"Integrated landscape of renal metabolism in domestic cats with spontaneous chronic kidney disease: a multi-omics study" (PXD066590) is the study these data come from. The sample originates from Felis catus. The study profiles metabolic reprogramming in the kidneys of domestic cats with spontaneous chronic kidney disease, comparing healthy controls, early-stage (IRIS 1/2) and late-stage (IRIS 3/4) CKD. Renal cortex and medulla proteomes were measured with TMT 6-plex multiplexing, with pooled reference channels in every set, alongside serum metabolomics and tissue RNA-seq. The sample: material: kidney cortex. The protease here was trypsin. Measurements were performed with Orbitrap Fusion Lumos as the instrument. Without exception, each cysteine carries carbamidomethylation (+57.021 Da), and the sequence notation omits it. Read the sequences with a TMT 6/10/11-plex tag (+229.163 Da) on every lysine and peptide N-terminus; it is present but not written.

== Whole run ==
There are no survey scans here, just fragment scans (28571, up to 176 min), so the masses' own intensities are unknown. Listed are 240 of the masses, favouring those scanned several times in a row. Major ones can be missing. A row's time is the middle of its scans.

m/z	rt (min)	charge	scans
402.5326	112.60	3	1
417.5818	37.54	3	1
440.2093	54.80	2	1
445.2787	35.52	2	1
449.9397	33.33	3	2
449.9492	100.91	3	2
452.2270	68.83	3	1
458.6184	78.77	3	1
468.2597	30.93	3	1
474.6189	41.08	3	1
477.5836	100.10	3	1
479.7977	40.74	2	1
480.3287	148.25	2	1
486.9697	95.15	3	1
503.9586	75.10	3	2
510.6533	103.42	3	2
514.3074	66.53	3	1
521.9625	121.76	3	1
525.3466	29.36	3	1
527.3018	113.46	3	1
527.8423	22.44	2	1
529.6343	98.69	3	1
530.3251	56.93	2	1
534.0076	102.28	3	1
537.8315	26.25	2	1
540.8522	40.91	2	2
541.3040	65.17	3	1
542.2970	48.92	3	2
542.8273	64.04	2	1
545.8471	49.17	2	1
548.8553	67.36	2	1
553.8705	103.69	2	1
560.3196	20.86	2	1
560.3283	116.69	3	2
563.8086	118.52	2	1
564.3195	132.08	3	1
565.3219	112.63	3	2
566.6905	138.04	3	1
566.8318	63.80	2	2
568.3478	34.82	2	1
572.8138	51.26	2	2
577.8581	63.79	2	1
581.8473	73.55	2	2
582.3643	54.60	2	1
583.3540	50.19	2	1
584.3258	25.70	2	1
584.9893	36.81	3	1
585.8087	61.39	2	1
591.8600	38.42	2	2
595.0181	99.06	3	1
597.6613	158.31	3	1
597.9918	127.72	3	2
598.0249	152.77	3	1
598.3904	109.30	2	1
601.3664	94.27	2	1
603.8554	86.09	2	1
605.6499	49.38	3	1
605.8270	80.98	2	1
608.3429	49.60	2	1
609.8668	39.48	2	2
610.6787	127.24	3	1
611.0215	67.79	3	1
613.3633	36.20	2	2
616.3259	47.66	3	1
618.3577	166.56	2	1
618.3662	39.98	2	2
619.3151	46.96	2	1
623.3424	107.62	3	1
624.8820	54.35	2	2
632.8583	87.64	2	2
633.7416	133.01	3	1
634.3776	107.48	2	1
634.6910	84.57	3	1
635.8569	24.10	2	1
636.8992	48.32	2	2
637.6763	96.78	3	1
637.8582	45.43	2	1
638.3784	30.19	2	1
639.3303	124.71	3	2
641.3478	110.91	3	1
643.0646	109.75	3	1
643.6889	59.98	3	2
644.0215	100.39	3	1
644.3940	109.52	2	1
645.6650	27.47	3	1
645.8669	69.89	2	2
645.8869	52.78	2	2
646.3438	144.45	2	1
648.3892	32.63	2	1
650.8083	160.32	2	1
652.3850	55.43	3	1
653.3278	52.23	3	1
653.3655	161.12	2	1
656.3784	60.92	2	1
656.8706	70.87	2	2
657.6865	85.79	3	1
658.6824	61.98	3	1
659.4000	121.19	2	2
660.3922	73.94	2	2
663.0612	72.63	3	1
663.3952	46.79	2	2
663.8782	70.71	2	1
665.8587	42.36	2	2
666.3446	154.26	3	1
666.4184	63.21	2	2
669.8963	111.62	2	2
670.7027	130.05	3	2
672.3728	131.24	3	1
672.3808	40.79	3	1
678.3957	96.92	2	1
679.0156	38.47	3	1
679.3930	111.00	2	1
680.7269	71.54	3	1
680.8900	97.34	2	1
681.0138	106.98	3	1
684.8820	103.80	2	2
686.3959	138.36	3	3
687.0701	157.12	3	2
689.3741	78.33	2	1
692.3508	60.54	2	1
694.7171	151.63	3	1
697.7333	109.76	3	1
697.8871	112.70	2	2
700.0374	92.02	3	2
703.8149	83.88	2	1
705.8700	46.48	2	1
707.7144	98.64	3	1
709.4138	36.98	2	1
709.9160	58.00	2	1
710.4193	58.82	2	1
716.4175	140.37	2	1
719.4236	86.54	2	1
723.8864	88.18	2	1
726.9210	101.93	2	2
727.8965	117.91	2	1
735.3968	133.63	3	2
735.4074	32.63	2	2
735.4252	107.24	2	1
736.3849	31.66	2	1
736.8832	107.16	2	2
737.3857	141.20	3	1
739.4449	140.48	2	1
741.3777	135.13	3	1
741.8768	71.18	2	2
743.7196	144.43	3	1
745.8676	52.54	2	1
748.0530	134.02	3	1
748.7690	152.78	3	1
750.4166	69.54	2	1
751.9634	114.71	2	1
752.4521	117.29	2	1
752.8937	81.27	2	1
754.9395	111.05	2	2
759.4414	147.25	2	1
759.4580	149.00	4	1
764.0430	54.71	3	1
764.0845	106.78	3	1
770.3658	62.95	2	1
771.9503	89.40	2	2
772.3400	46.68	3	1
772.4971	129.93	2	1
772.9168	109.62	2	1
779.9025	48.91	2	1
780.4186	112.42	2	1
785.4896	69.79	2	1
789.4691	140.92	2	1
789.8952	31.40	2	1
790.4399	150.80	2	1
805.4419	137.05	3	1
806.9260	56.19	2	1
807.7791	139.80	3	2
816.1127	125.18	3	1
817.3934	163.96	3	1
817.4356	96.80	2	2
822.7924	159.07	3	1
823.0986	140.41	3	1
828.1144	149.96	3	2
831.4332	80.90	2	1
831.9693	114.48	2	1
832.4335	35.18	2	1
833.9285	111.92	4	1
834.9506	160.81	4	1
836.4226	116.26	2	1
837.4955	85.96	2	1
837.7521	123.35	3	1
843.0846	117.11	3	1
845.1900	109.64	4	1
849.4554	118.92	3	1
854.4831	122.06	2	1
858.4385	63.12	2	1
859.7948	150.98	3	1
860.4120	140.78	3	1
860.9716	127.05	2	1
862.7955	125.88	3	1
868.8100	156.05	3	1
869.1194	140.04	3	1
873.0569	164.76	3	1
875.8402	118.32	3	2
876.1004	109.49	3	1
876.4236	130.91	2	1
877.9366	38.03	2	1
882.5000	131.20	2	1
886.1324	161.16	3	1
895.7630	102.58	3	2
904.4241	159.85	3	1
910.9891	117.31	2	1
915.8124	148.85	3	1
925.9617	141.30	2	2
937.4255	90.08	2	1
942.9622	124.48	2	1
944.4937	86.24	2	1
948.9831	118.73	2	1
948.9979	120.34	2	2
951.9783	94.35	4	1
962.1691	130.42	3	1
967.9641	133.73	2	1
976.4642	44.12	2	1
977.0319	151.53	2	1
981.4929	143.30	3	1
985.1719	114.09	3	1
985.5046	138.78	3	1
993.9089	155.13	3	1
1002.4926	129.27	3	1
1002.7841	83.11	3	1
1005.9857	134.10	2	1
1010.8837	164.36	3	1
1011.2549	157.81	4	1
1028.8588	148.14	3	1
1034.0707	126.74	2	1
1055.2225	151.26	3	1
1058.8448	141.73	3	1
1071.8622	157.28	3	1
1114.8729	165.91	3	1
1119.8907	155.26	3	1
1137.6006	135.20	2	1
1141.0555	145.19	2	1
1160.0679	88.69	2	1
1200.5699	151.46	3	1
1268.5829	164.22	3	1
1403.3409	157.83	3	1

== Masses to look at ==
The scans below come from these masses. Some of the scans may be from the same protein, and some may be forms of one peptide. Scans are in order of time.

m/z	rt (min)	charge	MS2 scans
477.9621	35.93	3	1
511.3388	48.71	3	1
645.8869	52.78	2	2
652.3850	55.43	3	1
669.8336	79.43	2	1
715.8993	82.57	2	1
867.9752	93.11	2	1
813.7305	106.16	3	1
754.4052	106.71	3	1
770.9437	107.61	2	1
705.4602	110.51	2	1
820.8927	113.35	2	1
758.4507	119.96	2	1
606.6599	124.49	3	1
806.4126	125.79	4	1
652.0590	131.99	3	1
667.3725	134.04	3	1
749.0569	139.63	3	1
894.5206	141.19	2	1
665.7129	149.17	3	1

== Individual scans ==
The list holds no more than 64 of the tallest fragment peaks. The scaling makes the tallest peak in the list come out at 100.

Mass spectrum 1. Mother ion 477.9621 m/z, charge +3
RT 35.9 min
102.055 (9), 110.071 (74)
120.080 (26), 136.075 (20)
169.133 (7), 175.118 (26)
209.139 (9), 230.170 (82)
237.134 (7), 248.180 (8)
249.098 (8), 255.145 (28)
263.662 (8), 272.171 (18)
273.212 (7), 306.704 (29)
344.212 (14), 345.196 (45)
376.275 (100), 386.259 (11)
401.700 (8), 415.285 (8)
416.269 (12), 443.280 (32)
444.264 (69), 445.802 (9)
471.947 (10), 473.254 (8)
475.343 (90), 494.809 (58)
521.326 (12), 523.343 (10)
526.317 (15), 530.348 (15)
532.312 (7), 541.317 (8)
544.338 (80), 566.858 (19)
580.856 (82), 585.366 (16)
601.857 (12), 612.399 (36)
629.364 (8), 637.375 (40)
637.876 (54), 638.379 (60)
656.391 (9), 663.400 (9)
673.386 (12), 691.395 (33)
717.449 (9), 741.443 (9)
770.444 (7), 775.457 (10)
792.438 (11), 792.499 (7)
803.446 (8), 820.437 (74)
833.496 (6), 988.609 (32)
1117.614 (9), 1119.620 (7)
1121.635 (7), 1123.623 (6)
Hits:
- DVPVYKPR	99%
Annotation: 136.075: Y immonium, 175.118: y1, 230.170: tag ion, 255.145: y2-17, 272.171: y2, 306.704: y3-17^2, 345.196: b1, 416.269: a2, 444.264: b2, 494.809: y6^2, 541.317: b3, 544.338: y7^2, 580.856: b6^2, 612.399: y3-17, 717.449: PVYK internal, 775.457: y4-17, 803.446: b5, 988.609: y6

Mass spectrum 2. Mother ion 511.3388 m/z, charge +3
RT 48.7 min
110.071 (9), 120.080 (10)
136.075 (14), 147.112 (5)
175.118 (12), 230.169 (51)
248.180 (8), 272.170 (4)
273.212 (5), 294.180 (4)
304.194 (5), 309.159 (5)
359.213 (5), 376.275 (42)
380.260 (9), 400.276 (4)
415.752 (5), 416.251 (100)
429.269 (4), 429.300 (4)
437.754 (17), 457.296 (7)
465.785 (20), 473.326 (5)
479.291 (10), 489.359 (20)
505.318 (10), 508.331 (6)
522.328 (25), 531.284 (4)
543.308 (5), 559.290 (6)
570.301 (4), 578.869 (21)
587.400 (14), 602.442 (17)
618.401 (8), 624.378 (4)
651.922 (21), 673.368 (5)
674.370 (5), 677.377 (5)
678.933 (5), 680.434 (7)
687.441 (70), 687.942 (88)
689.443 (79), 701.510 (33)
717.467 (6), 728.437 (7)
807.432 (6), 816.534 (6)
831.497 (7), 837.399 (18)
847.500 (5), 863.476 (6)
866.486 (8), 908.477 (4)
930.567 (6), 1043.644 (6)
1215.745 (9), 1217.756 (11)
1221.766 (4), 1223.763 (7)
Hits:
- EKDVLIK	99%
Annotation: 230.169: tag ion, 359.213: b1, 376.275: y1, 416.251: b3^2, 465.785: b4^2, 489.359: y2, 522.328: b5^2, 578.869: b6^2, 587.400: y6^2, 602.442: y3, 701.510: y4, 816.534: y5, 831.497: b3, 930.567: b4, 1043.644: b5

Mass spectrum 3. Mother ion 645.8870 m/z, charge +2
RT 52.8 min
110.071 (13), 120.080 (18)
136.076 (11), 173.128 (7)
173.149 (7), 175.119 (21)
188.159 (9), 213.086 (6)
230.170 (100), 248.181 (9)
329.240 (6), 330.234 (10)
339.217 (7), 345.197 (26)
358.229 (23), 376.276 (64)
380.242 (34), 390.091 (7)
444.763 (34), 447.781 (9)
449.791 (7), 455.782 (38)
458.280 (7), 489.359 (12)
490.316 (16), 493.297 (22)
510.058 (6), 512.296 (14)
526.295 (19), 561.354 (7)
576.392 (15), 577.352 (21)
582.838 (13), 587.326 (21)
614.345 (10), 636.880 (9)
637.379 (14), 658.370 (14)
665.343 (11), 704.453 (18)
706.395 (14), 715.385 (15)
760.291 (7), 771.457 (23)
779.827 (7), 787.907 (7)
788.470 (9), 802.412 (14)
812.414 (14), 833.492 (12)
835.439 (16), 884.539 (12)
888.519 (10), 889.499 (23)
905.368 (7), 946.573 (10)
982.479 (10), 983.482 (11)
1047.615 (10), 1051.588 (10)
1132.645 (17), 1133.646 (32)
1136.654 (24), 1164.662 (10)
Hits:
- DLEQSIK	40%
- DIEQSIK	40%
- DIEQSLK	15%
Annotation (first sequence): 230.170: tag ion, 345.197: b1, 376.276: y1, 458.280: b2, 489.359: y2, 576.392: y3, 587.326: b3, 636.880: prec-18^2, 637.379: prec-17^2, 704.453: y4, 715.385: b4, 802.412: b5, 833.492: y5, 946.573: y6

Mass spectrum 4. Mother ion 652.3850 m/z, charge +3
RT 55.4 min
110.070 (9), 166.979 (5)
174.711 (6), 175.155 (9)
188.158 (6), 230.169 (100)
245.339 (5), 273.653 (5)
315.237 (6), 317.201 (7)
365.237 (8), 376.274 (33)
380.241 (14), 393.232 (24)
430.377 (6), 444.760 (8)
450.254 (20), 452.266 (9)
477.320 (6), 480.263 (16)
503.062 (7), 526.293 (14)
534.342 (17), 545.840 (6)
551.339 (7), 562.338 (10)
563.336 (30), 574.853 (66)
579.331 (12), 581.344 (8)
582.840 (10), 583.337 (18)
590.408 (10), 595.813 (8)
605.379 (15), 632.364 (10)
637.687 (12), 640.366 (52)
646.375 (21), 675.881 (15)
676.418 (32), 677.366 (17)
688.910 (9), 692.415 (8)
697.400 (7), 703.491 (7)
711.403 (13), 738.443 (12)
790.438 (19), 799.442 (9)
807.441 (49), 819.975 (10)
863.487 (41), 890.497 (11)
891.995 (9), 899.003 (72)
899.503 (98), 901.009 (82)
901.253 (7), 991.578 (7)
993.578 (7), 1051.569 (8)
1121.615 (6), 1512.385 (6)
Hits:
- SYVLDKDAASAK	99%
Annotation: 230.169: tag ion, 317.201: b1, 376.274: y1, 452.266: a2, 480.263: b2, 534.342: y3, 551.339: a3, 574.853: y7^2, 579.331: b3, 605.379: y4, 632.364: y8^2, 640.366: b7^2, 646.375: prec-18^3, 675.881: b8^2, 676.418: y5, 688.910: y9^2, 692.415: b4, 711.403: b9^2, 738.443: y10^2, 790.438: b11^2, 807.441: b5, 819.975: y11^2

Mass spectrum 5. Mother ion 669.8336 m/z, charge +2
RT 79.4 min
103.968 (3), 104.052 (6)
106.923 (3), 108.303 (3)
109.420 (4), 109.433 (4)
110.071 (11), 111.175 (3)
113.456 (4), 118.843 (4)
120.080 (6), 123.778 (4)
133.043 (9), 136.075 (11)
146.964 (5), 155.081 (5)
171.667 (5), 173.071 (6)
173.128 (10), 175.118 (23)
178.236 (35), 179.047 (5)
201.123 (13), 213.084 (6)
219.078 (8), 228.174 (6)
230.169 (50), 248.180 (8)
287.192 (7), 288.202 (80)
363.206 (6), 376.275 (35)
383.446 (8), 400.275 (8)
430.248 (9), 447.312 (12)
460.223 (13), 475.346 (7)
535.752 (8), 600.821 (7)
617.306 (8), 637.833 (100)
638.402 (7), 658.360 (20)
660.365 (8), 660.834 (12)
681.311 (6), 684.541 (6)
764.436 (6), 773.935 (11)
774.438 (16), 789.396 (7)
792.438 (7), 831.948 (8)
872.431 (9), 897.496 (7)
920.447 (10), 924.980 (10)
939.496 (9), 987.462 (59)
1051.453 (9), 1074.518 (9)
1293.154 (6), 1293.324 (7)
Hits:
- AEIDMM(ox)DIR	90%
- AEIDM(ox)MDIR	5%
Annotation (first sequence): 104.052: M immonium, 175.118: y1, 230.169: tag ion, 288.202: y2, 430.248: b2, 617.306: y5-64, 637.833: prec-64^2, 658.360: b4, 660.834: prec-18^2, 681.311: y5, 789.396: b5, 872.431: b6-64, 987.462: b7-64, 1051.453: b7

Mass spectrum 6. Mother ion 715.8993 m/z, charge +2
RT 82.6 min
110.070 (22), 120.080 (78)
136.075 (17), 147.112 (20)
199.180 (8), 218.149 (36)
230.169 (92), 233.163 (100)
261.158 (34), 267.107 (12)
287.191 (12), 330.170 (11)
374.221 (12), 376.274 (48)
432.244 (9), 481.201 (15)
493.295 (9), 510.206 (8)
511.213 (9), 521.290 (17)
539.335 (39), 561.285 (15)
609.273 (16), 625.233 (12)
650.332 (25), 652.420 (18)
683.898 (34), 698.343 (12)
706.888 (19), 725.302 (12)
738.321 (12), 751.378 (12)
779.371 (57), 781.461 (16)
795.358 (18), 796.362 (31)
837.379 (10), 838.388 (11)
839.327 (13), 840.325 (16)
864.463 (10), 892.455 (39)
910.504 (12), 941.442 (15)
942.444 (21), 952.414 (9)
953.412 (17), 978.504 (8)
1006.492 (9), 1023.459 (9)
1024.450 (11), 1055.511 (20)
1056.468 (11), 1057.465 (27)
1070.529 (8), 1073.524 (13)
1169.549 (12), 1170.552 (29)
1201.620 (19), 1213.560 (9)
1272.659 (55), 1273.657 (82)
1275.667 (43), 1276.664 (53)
Hits:
- GSFEEIYK	99%
Annotation: 120.080: F immonium, 136.075: Y immonium, 230.169: tag ion, 287.191: b1, 374.221: b2, 376.274: y1, 493.295: a3, 521.290: b3, 539.335: y2, 650.332: b4, 652.420: y3, 706.888: prec-18^2, 751.378: a5, 779.371: b5, 781.461: y4, 864.463: a6, 892.455: b6, 910.504: y5, 1055.511: b7

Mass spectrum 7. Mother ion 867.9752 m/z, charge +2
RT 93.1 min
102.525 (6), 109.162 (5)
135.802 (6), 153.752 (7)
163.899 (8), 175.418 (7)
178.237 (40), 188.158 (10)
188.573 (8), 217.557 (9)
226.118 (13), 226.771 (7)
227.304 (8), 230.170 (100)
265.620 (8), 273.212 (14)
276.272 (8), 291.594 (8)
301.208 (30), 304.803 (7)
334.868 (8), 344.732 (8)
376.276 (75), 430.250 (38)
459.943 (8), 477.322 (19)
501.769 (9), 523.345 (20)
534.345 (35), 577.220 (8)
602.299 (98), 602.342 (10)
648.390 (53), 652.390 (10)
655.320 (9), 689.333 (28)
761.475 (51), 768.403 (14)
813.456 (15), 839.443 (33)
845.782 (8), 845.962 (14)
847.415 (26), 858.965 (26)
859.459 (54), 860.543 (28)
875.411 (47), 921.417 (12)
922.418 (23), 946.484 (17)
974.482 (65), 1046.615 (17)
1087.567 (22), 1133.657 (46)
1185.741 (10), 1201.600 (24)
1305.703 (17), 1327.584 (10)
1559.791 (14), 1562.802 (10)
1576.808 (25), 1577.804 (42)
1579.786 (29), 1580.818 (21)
Hits:
- AEGDSWVLNGTK	99%
Annotation: 230.170: tag ion, 273.212: a1, 301.208: b1, 376.276: y1, 430.250: b2, 477.322: y2, 534.345: y3, 602.299: b4, 648.390: y4, 689.333: b5, 761.475: y5, 847.415: a6, 858.965: prec-18^2, 859.459: prec-17^2, 860.543: y6, 875.411: b6, 946.484: a7, 974.482: b7, 1046.615: y7, 1087.567: b8, 1133.657: y8, 1201.600: b9, 1305.703: y10

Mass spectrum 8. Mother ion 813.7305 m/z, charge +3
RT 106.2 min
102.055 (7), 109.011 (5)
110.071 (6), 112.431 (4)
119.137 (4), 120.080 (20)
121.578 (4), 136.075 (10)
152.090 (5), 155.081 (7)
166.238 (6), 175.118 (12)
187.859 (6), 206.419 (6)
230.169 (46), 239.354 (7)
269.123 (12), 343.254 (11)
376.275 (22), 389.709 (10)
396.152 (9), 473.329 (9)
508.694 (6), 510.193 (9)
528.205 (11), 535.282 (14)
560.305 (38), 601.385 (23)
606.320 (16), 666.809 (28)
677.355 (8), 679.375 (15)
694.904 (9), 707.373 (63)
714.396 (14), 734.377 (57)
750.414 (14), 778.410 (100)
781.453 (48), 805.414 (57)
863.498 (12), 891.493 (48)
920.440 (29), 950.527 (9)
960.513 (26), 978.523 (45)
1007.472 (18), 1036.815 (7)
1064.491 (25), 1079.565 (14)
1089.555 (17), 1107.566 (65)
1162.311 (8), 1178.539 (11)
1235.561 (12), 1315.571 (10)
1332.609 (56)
Hits:
- IGCFALSEPGNGSDAGAASTTAR	99%
Annotation: 102.055: E immonium, 120.080: F immonium, 155.081: PG internal, 175.118: y1, 230.169: tag ion, 269.123: PGN internal, 343.254: b1, 528.205: PGNGSD internal, 535.282: y5, 560.305: b3, 606.320: y6, 666.809: y15^2, 677.355: y7, 679.375: a4, 707.373: b4, 734.377: y8, 750.414: a5, 778.410: b5, 805.414: y9, 863.498: a6, 891.493: b6, 920.440: y10, 950.527: a7, 960.513: b7-18, 978.523: b7, 1007.472: y11, 1064.491: y12, 1079.565: a8, 1089.555: b8-18, 1107.566: b8, 1178.539: y13, 1235.561: y14, 1332.609: y15

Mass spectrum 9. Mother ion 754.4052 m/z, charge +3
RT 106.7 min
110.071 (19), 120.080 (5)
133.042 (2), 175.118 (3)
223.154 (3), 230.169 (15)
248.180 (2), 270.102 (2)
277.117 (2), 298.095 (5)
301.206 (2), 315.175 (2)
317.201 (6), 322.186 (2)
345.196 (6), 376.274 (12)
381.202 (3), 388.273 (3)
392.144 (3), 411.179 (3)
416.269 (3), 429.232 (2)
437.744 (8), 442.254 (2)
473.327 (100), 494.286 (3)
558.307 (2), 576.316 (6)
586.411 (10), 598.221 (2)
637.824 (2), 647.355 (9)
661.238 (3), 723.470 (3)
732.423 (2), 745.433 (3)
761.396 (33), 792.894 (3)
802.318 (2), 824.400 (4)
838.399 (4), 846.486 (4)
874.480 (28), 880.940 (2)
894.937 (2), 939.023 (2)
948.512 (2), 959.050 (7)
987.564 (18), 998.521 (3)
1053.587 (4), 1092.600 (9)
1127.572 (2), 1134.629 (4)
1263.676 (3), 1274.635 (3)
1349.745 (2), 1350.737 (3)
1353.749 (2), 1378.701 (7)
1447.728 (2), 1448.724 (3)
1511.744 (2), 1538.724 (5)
Hits:
- ASSTANLIFEDCHIPK	99%
Annotation: 110.071: H immonium, 120.080: F immonium, 133.042: C(cam) immonium, 230.169: tag ion, 270.102: CH-28 internal, 277.117: FE internal, 298.095: CH internal, 301.206: b1, 376.274: y1, 392.144: FED internal, 411.179: CHI internal, 442.254: y5^2, 473.327: y2, 558.307: b4-18, 576.316: b4, 586.411: y3, 637.824: y8^2, 647.355: b5, 723.470: y4, 761.396: b6, 838.399: b13^2, 846.486: a7, 874.480: b7, 894.937: b14^2, 987.564: b8, 998.521: y6, 1127.572: y7, 1134.629: b9, 1263.676: b10, 1274.635: y8, 1378.701: b11, 1538.724: b12

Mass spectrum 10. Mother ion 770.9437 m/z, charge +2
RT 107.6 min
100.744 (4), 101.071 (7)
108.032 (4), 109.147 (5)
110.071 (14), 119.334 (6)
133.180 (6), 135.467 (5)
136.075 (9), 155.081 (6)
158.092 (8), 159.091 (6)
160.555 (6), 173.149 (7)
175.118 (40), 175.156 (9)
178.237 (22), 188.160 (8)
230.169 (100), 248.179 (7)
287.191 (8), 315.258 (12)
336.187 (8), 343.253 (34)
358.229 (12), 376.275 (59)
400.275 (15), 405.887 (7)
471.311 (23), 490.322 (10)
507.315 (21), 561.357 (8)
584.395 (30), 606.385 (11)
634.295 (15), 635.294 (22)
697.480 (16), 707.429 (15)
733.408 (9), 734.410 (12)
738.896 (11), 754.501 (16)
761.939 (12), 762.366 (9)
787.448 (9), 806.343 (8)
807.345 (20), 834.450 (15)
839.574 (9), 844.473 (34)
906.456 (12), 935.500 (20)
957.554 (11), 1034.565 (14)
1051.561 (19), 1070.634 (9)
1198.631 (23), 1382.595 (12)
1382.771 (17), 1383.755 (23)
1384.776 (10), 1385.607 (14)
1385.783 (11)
Hits:
- LFSQETVMK	99%
Annotation: 101.071: Q immonium, 230.169: tag ion, 315.258: a1, 343.253: b1, 376.275: y1, 490.322: b2, 507.315: y2, 606.385: y3, 707.429: y4, 761.939: prec-18^2, 834.450: b5, 935.500: b6, 1034.565: b7, 1051.561: y7, 1198.631: y8
Another precursor seems to contribute: GLALLGPENAK (2+), giving 400.275: b2, 471.311: b3, 561.357: y3, 584.395: b4, 697.480: b5, 754.501: b6, 787.448: y5, 844.473: y6, 957.554: y7, 1070.634: y8

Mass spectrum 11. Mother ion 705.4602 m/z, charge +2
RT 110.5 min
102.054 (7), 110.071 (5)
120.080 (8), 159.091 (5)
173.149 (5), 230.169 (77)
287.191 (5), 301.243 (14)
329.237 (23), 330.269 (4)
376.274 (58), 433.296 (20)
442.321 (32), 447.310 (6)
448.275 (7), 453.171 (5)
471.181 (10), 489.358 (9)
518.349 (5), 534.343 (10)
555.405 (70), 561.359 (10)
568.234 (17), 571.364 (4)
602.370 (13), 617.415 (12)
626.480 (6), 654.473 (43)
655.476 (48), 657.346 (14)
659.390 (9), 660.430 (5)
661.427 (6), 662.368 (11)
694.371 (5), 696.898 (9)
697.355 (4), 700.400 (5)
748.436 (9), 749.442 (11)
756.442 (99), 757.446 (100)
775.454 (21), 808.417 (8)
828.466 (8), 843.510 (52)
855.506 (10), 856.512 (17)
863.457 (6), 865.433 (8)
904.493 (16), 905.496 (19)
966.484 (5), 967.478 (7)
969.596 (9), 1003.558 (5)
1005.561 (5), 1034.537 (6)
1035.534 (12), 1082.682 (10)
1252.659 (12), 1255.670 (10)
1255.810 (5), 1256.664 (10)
Hits:
- VLLVPGPEK	99%
Annotation: 102.054: E immonium, 230.169: tag ion, 301.243: a1, 329.237: b1, 376.274: y1, 442.321: b2, 555.405: b3, 602.370: y3, 626.480: a4, 654.473: b4, 659.390: y4, 756.442: y5, 855.506: y6

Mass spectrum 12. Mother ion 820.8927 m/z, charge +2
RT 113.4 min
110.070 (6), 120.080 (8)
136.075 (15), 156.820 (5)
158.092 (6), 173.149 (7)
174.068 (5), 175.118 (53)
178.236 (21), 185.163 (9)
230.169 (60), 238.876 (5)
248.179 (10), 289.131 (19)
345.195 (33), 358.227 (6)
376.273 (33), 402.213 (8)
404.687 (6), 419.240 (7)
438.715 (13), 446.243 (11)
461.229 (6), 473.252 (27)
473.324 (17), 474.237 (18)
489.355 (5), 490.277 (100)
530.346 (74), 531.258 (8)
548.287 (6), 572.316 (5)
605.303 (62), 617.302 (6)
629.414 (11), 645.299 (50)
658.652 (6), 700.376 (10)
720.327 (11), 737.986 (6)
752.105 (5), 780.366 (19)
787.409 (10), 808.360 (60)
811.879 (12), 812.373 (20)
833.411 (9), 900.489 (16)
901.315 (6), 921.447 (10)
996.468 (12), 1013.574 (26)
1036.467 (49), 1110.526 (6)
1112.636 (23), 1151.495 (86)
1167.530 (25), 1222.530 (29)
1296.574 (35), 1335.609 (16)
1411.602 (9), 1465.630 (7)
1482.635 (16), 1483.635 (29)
Hits:
- DEGNYLDDALMR	99%
Annotation: 136.075: Y immonium, 158.092: y1-17, 175.118: y1, 230.169: tag ion, 289.131: y2-17, 345.195: b1, 402.213: y3-17, 419.240: y3, 446.243: a2, 473.252: y4-17, 474.237: b2, 490.277: y4, 531.258: b3, 605.303: y5, 617.302: a4, 645.299: b4, 720.327: y6, 780.366: a5, 808.360: b5, 811.879: prec-18^2, 812.373: prec-17^2, 833.411: y7, 921.447: b6, 996.468: y8, 1036.467: b7, 1110.526: y9, 1151.495: b8, 1167.530: y10, 1222.530: b9, 1296.574: y11, 1335.609: b10

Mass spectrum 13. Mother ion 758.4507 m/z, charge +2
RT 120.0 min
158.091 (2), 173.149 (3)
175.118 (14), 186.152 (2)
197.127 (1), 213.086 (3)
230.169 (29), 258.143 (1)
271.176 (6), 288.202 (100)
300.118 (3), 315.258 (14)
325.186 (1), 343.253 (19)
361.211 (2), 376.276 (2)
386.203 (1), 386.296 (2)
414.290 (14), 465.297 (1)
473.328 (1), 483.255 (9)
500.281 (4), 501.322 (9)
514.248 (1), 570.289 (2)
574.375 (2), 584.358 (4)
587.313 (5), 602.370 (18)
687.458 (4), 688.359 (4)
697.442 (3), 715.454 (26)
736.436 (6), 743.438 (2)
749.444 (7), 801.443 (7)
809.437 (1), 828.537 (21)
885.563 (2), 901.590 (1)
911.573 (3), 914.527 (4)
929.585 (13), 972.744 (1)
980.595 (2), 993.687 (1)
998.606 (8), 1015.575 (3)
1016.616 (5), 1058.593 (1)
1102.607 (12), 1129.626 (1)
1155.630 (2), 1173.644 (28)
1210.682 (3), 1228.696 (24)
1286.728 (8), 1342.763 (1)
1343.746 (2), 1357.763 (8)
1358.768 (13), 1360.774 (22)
Hits:
- IASTILTSPDLR	99%
Annotation: 158.091: y1-17, 175.118: y1, 213.086: PD internal, 230.169: tag ion, 271.176: y2-17, 288.202: y2, 300.118: SPD internal, 315.258: a1, 343.253: b1, 386.203: y3-17, 386.296: a2, 414.290: b2, 473.328: a3, 483.255: y4-17, 500.281: y4, 501.322: b3, 570.289: y5-17, 574.375: a4, 584.358: b4-18, 587.313: y5, 602.370: b4, 687.458: a5, 688.359: y6, 697.442: b5-18, 715.454: b5, 749.444: prec-18^2, 801.443: y7, 828.537: b6, 901.590: a7, 911.573: b7-18, 914.527: y8, 929.585: b7, 998.606: b8-18, 1015.575: y9, 1016.616: b8, 1102.607: y10, 1155.630: y11-18, 1173.644: y11, 1210.682: b10-18, 1228.696: b10

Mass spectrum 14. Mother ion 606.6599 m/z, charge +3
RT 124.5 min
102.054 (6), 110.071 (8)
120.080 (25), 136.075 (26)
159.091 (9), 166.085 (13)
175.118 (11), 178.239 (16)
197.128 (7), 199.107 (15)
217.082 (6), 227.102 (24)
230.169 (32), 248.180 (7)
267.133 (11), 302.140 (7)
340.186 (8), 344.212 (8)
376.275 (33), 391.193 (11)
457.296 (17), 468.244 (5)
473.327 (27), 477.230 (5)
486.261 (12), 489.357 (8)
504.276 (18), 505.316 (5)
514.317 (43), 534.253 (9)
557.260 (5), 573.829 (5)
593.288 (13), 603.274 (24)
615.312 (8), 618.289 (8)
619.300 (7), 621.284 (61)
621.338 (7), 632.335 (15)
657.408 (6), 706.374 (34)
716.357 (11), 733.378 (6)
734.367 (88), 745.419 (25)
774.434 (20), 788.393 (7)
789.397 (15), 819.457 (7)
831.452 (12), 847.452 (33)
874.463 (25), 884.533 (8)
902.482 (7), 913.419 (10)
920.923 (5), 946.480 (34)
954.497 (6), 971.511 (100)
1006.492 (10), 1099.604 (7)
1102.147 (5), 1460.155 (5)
Hits:
- SCGSLLPELQLSER	99%
Annotation: 102.054: E immonium, 175.118: y1, 199.107: PE-28 internal, 217.082: SE internal, 227.102: PE internal, 230.169: tag ion, 340.186: LPE internal, 391.193: y3, 468.244: PELQ internal, 477.230: b2, 486.261: y8^2, 504.276: y4, 534.253: b3, 593.288: a4, 603.274: b4-18, 615.312: y5-17, 621.284: b4, 632.335: y5, 706.374: a5, 716.357: b5-18, 734.367: b5, 745.419: y6, 819.457: a6, 847.452: b6, 874.463: y7, 971.511: y8

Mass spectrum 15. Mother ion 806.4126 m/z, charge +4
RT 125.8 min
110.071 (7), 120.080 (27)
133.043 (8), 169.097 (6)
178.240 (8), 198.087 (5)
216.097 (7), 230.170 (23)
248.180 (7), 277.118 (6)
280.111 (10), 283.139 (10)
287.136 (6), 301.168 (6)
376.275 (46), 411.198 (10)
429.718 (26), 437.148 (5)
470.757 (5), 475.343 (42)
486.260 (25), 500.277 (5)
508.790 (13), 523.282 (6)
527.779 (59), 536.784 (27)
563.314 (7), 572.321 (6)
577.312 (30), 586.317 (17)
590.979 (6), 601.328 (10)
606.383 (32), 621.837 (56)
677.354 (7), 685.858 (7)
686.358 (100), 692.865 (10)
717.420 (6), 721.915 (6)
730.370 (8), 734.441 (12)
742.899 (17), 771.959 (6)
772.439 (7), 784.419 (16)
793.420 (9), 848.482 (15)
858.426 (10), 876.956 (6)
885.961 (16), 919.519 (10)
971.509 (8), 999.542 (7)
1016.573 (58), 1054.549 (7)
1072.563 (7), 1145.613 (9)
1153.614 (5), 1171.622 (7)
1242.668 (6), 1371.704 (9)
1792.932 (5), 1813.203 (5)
Hits:
- AYHEQLTVAEITNACFEPANQMVK	99%
Annotation: 110.071: H immonium, 120.080: F immonium, 133.043: C(cam) immonium, 169.097: PA internal, 198.087: TN-18 internal, 216.097: TN internal, 230.170: tag ion, 277.118: FE internal, 283.139: PAN internal, 287.136: TNA internal, 301.168: b3^2, 376.275: y1, 411.198: PANQ internal, 429.718: b5^2, 437.148: CFE internal, 475.343: y2, 486.260: b6^2, 500.277: y7-17^2, 508.790: y7^2, 527.779: b7-18^2, 536.784: b7^2, 577.312: b8-18^2, 586.317: b8^2, 601.328: b3, 606.383: y3, 621.837: b9^2, 677.354: b10-18^2, 686.358: b10^2, 717.420: y4-17, 730.370: b4, 734.441: y4, 742.899: b11^2, 784.419: b12-18^2, 793.420: b12^2, 848.482: y5, 858.426: b5, 876.956: b14-18^2, 885.961: b14^2, 919.519: y6, 971.509: b6, 999.542: y7-17, 1016.573: y7, 1054.549: b7-18, 1072.563: b7, 1145.613: y8, 1153.614: b8-18, 1171.622: b8, 1242.668: b9, 1371.704: b10

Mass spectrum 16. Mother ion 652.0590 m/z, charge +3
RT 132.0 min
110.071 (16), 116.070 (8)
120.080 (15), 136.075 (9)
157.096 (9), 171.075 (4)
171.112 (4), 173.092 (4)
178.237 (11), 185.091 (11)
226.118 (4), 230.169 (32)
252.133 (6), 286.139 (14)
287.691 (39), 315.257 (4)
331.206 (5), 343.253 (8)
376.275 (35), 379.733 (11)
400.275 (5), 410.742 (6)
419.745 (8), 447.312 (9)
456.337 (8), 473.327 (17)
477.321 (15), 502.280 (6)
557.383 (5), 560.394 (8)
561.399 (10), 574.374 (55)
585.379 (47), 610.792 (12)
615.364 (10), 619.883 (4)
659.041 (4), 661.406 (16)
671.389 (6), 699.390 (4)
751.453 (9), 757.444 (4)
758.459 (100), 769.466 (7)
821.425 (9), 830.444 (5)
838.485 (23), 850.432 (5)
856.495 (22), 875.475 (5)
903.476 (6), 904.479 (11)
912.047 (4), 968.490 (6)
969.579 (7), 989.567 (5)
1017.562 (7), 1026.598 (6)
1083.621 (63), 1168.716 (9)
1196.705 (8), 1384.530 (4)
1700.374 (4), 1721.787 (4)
Hits:
- LLEPSSLGGIPSPTK	99%
Annotation: 157.096: PS-28 internal, 171.112: LG internal, 185.091: PS internal, 230.169: tag ion, 286.139: SPT internal, 287.691: y3^2, 315.257: a1, 331.206: y4^2, 343.253: b1, 376.275: y1, 379.733: y5^2, 456.337: b2, 477.321: y2, 557.383: a3, 574.374: y3, 585.379: b3, 661.406: y4, 751.453: b5-18, 758.459: y5, 769.466: b5, 838.485: b6-18, 856.495: b6, 969.579: b7, 1026.598: b8, 1083.621: b9, 1168.716: a10, 1196.705: b10

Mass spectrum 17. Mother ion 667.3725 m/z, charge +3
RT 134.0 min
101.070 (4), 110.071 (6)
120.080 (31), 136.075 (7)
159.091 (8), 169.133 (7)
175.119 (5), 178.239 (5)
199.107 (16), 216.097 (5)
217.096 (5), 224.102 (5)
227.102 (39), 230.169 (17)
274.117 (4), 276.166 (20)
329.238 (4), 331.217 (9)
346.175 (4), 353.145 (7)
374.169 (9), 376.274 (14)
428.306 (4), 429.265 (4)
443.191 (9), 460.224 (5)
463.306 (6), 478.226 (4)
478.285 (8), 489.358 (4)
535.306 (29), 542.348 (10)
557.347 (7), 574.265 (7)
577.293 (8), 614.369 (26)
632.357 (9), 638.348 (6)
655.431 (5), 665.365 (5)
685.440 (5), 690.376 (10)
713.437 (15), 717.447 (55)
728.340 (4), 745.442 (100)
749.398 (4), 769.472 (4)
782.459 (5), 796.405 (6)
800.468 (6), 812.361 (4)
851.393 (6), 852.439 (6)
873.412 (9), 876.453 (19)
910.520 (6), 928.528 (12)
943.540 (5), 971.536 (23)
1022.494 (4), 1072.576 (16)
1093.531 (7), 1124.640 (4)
Hits:
- VVEGVSQPVWLVSDTR	99%
Annotation: 101.070: Q immonium, 159.091: W immonium, 175.119: y1, 230.169: tag ion, 276.166: y2, 329.238: b1, 374.169: y3-17, 428.306: b2, 478.226: y4, 557.347: b3, 577.293: y5, 614.369: b4, 685.440: a5, 690.376: y6, 713.437: b5, 782.459: b6-18, 800.468: b6, 876.453: y7, 910.520: b7-18, 928.528: b7, 1072.576: y9, 1124.640: b9

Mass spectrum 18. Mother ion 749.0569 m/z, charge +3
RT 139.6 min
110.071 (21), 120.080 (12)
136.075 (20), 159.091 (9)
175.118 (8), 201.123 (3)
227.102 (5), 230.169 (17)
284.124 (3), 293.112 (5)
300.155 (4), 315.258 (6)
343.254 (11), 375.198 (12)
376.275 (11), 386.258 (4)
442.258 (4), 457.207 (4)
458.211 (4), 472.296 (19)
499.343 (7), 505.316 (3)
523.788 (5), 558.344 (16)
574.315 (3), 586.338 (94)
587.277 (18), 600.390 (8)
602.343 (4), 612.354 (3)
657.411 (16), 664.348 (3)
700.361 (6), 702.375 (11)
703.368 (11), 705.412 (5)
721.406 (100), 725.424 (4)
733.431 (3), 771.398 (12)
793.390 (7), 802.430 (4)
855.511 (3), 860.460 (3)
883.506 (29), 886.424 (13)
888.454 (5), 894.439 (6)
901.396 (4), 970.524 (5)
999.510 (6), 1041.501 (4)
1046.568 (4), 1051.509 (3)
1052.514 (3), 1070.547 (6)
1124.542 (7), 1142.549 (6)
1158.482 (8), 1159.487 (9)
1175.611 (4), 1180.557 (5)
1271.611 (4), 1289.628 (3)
Hits:
- GVLTGPEYEALDALPDAER	99%
Annotation: 136.075: Y immonium, 175.118: y1, 230.169: tag ion, 284.124: GPE internal, 300.155: ALD internal, 375.198: y3, 386.258: b2, 499.343: b3, 587.277: y5, 600.390: b4, 657.411: b5, 700.361: y6, 771.398: y7, 855.511: a7, 883.506: b7, 886.424: y8, 999.510: y9, 1046.568: b8, 1070.547: y10, 1175.611: b9

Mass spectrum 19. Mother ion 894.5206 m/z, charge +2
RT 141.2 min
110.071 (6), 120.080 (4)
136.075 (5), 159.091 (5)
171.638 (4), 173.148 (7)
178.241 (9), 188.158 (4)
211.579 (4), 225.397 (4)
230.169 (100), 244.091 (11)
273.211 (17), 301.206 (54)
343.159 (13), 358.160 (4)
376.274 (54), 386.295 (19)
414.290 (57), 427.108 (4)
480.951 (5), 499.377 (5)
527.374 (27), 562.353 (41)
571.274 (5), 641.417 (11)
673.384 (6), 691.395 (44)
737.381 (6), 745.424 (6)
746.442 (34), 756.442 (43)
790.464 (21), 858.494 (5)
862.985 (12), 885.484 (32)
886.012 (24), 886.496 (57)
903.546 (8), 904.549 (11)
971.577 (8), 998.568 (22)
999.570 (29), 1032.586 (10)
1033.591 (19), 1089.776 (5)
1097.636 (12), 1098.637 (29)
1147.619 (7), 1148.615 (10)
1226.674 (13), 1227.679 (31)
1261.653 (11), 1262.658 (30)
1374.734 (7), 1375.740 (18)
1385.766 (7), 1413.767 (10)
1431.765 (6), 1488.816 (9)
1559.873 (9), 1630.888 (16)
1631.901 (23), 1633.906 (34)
Hits:
- ALINDELVEWK	99%
Annotation: 159.091: W immonium, 230.169: tag ion, 273.211: a1, 301.206: b1, 343.159: IND internal, 358.160: DEL internal, 376.274: y1, 386.295: a2, 414.290: b2, 499.377: a3, 527.374: b3, 562.353: y2, 641.417: b4, 673.384: y3-18, 691.395: y3, 756.442: b5, 790.464: y4, 885.484: b6, 903.546: y5, 998.568: b7, 1032.586: y6, 1097.636: b8, 1147.619: y7, 1148.615: y7 M+1, 1226.674: b9, 1261.653: y8, 1374.734: y9

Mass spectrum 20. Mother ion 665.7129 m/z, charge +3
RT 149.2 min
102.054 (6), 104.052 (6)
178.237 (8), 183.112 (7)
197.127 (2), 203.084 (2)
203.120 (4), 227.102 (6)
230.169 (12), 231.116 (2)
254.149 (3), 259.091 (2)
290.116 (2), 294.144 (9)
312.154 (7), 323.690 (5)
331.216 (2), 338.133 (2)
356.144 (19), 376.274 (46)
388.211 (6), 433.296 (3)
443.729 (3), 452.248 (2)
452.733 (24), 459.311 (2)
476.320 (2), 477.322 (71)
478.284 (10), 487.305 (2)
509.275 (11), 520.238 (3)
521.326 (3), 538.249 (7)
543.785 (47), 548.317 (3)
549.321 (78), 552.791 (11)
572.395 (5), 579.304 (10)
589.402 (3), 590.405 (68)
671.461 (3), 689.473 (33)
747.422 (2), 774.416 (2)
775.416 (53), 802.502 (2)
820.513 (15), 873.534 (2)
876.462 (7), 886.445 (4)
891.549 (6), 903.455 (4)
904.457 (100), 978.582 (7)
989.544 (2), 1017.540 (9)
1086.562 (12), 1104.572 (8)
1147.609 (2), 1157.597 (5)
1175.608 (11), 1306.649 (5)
Hits:
- TFAPEEISAMVLTK	99%
Annotation: 102.054: E immonium, 104.052: M immonium, 203.084: AM internal, 203.120: MV-28 internal, 227.102: PE internal, 230.169: tag ion, 231.116: MV internal, 259.091: EE internal, 290.116: SAM internal, 331.216: b1, 338.133: PEE-18 internal, 356.144: PEE internal, 376.274: y1, 459.311: y2-18, 477.322: y2, 478.284: b2, 521.326: a3, 549.321: b3, 572.395: y3-18, 590.405: y3, 671.461: y4-18, 689.473: y4, 747.422: a5, 775.416: b5, 802.502: y5-18, 820.513: y5, 873.534: y6-18, 876.462: a6, 886.445: b6-18, 891.549: y6, 904.457: b6, 978.582: y7, 989.544: a7, 1017.540: b7, 1086.562: b8-18, 1104.572: b8, 1147.609: a9, 1157.597: b9-18, 1175.608: b9, 1306.649: b10

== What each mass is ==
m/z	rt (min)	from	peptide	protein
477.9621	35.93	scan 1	DVPVYKPR	CHDH
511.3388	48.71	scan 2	EKDVLIK	LRPPRC
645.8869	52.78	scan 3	DLEQSIK (I or L uncertain)	ANXA5
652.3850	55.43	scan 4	SYVLDKDAASAK	LRPPRC
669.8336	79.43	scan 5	AEIDMM(ox)DIR (site uncertain)	ANXA5
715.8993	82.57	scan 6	GSFEEIYK	RRAS2
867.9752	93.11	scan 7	AEGDSWVLNGTK	ACADS
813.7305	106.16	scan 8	IGCFALSEPGNGSDAGAASTTAR	ACADS
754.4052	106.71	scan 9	ASSTANLIFEDCHIPK	ACADS
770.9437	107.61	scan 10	LFSQETVMK	APMAP
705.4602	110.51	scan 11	VLLVPGPEK	VAT1
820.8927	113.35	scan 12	DEGNYLDDALMR	ANXA5
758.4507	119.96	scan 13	IASTILTSPDLR	GOT2
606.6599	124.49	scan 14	SCGSLLPELQLSER	LRPPRC
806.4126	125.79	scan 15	AYHEQLTVAEITNACFEPANQMVK	Tubulin alpha 1c (A0ABI7ZID2)
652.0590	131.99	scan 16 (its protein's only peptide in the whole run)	LLEPSSLGGIPSPTK	TIMM22 (rests on one peptide)
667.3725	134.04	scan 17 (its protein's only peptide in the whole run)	VVEGVSQPVWLVSDTR	PMVK (rests on one peptide)
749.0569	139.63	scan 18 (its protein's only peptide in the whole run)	GVLTGPEYEALDALPDAER	NOL3 (rests on one peptide)
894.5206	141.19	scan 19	ALINDELVEWK	STAT1
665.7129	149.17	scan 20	TFAPEEISAMVLTK	HSPA5

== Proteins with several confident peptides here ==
- Scans 2, 4 and 14: 3 peptides of PROP1-like PPR domain-containing protein (LRPPRC, A0ABI7XU63). These scans cover residues 129-142, 786-792 and 1337-1348 of its 1404 residues.
- Scans 3, 5 and 12: 3 peptides of Annexin (ANXA5, A0ABI7ZFW7). These scans cover residues 182-193, 240-246 and 297-305 of its 340 residues.
- Scans 7, 8 and 9: 3 peptides of short-chain acyl-CoA dehydrogenase (ACADS, A0ABI7YVR7). These scans cover residues 149-183 and 235-250 of its 412 residues.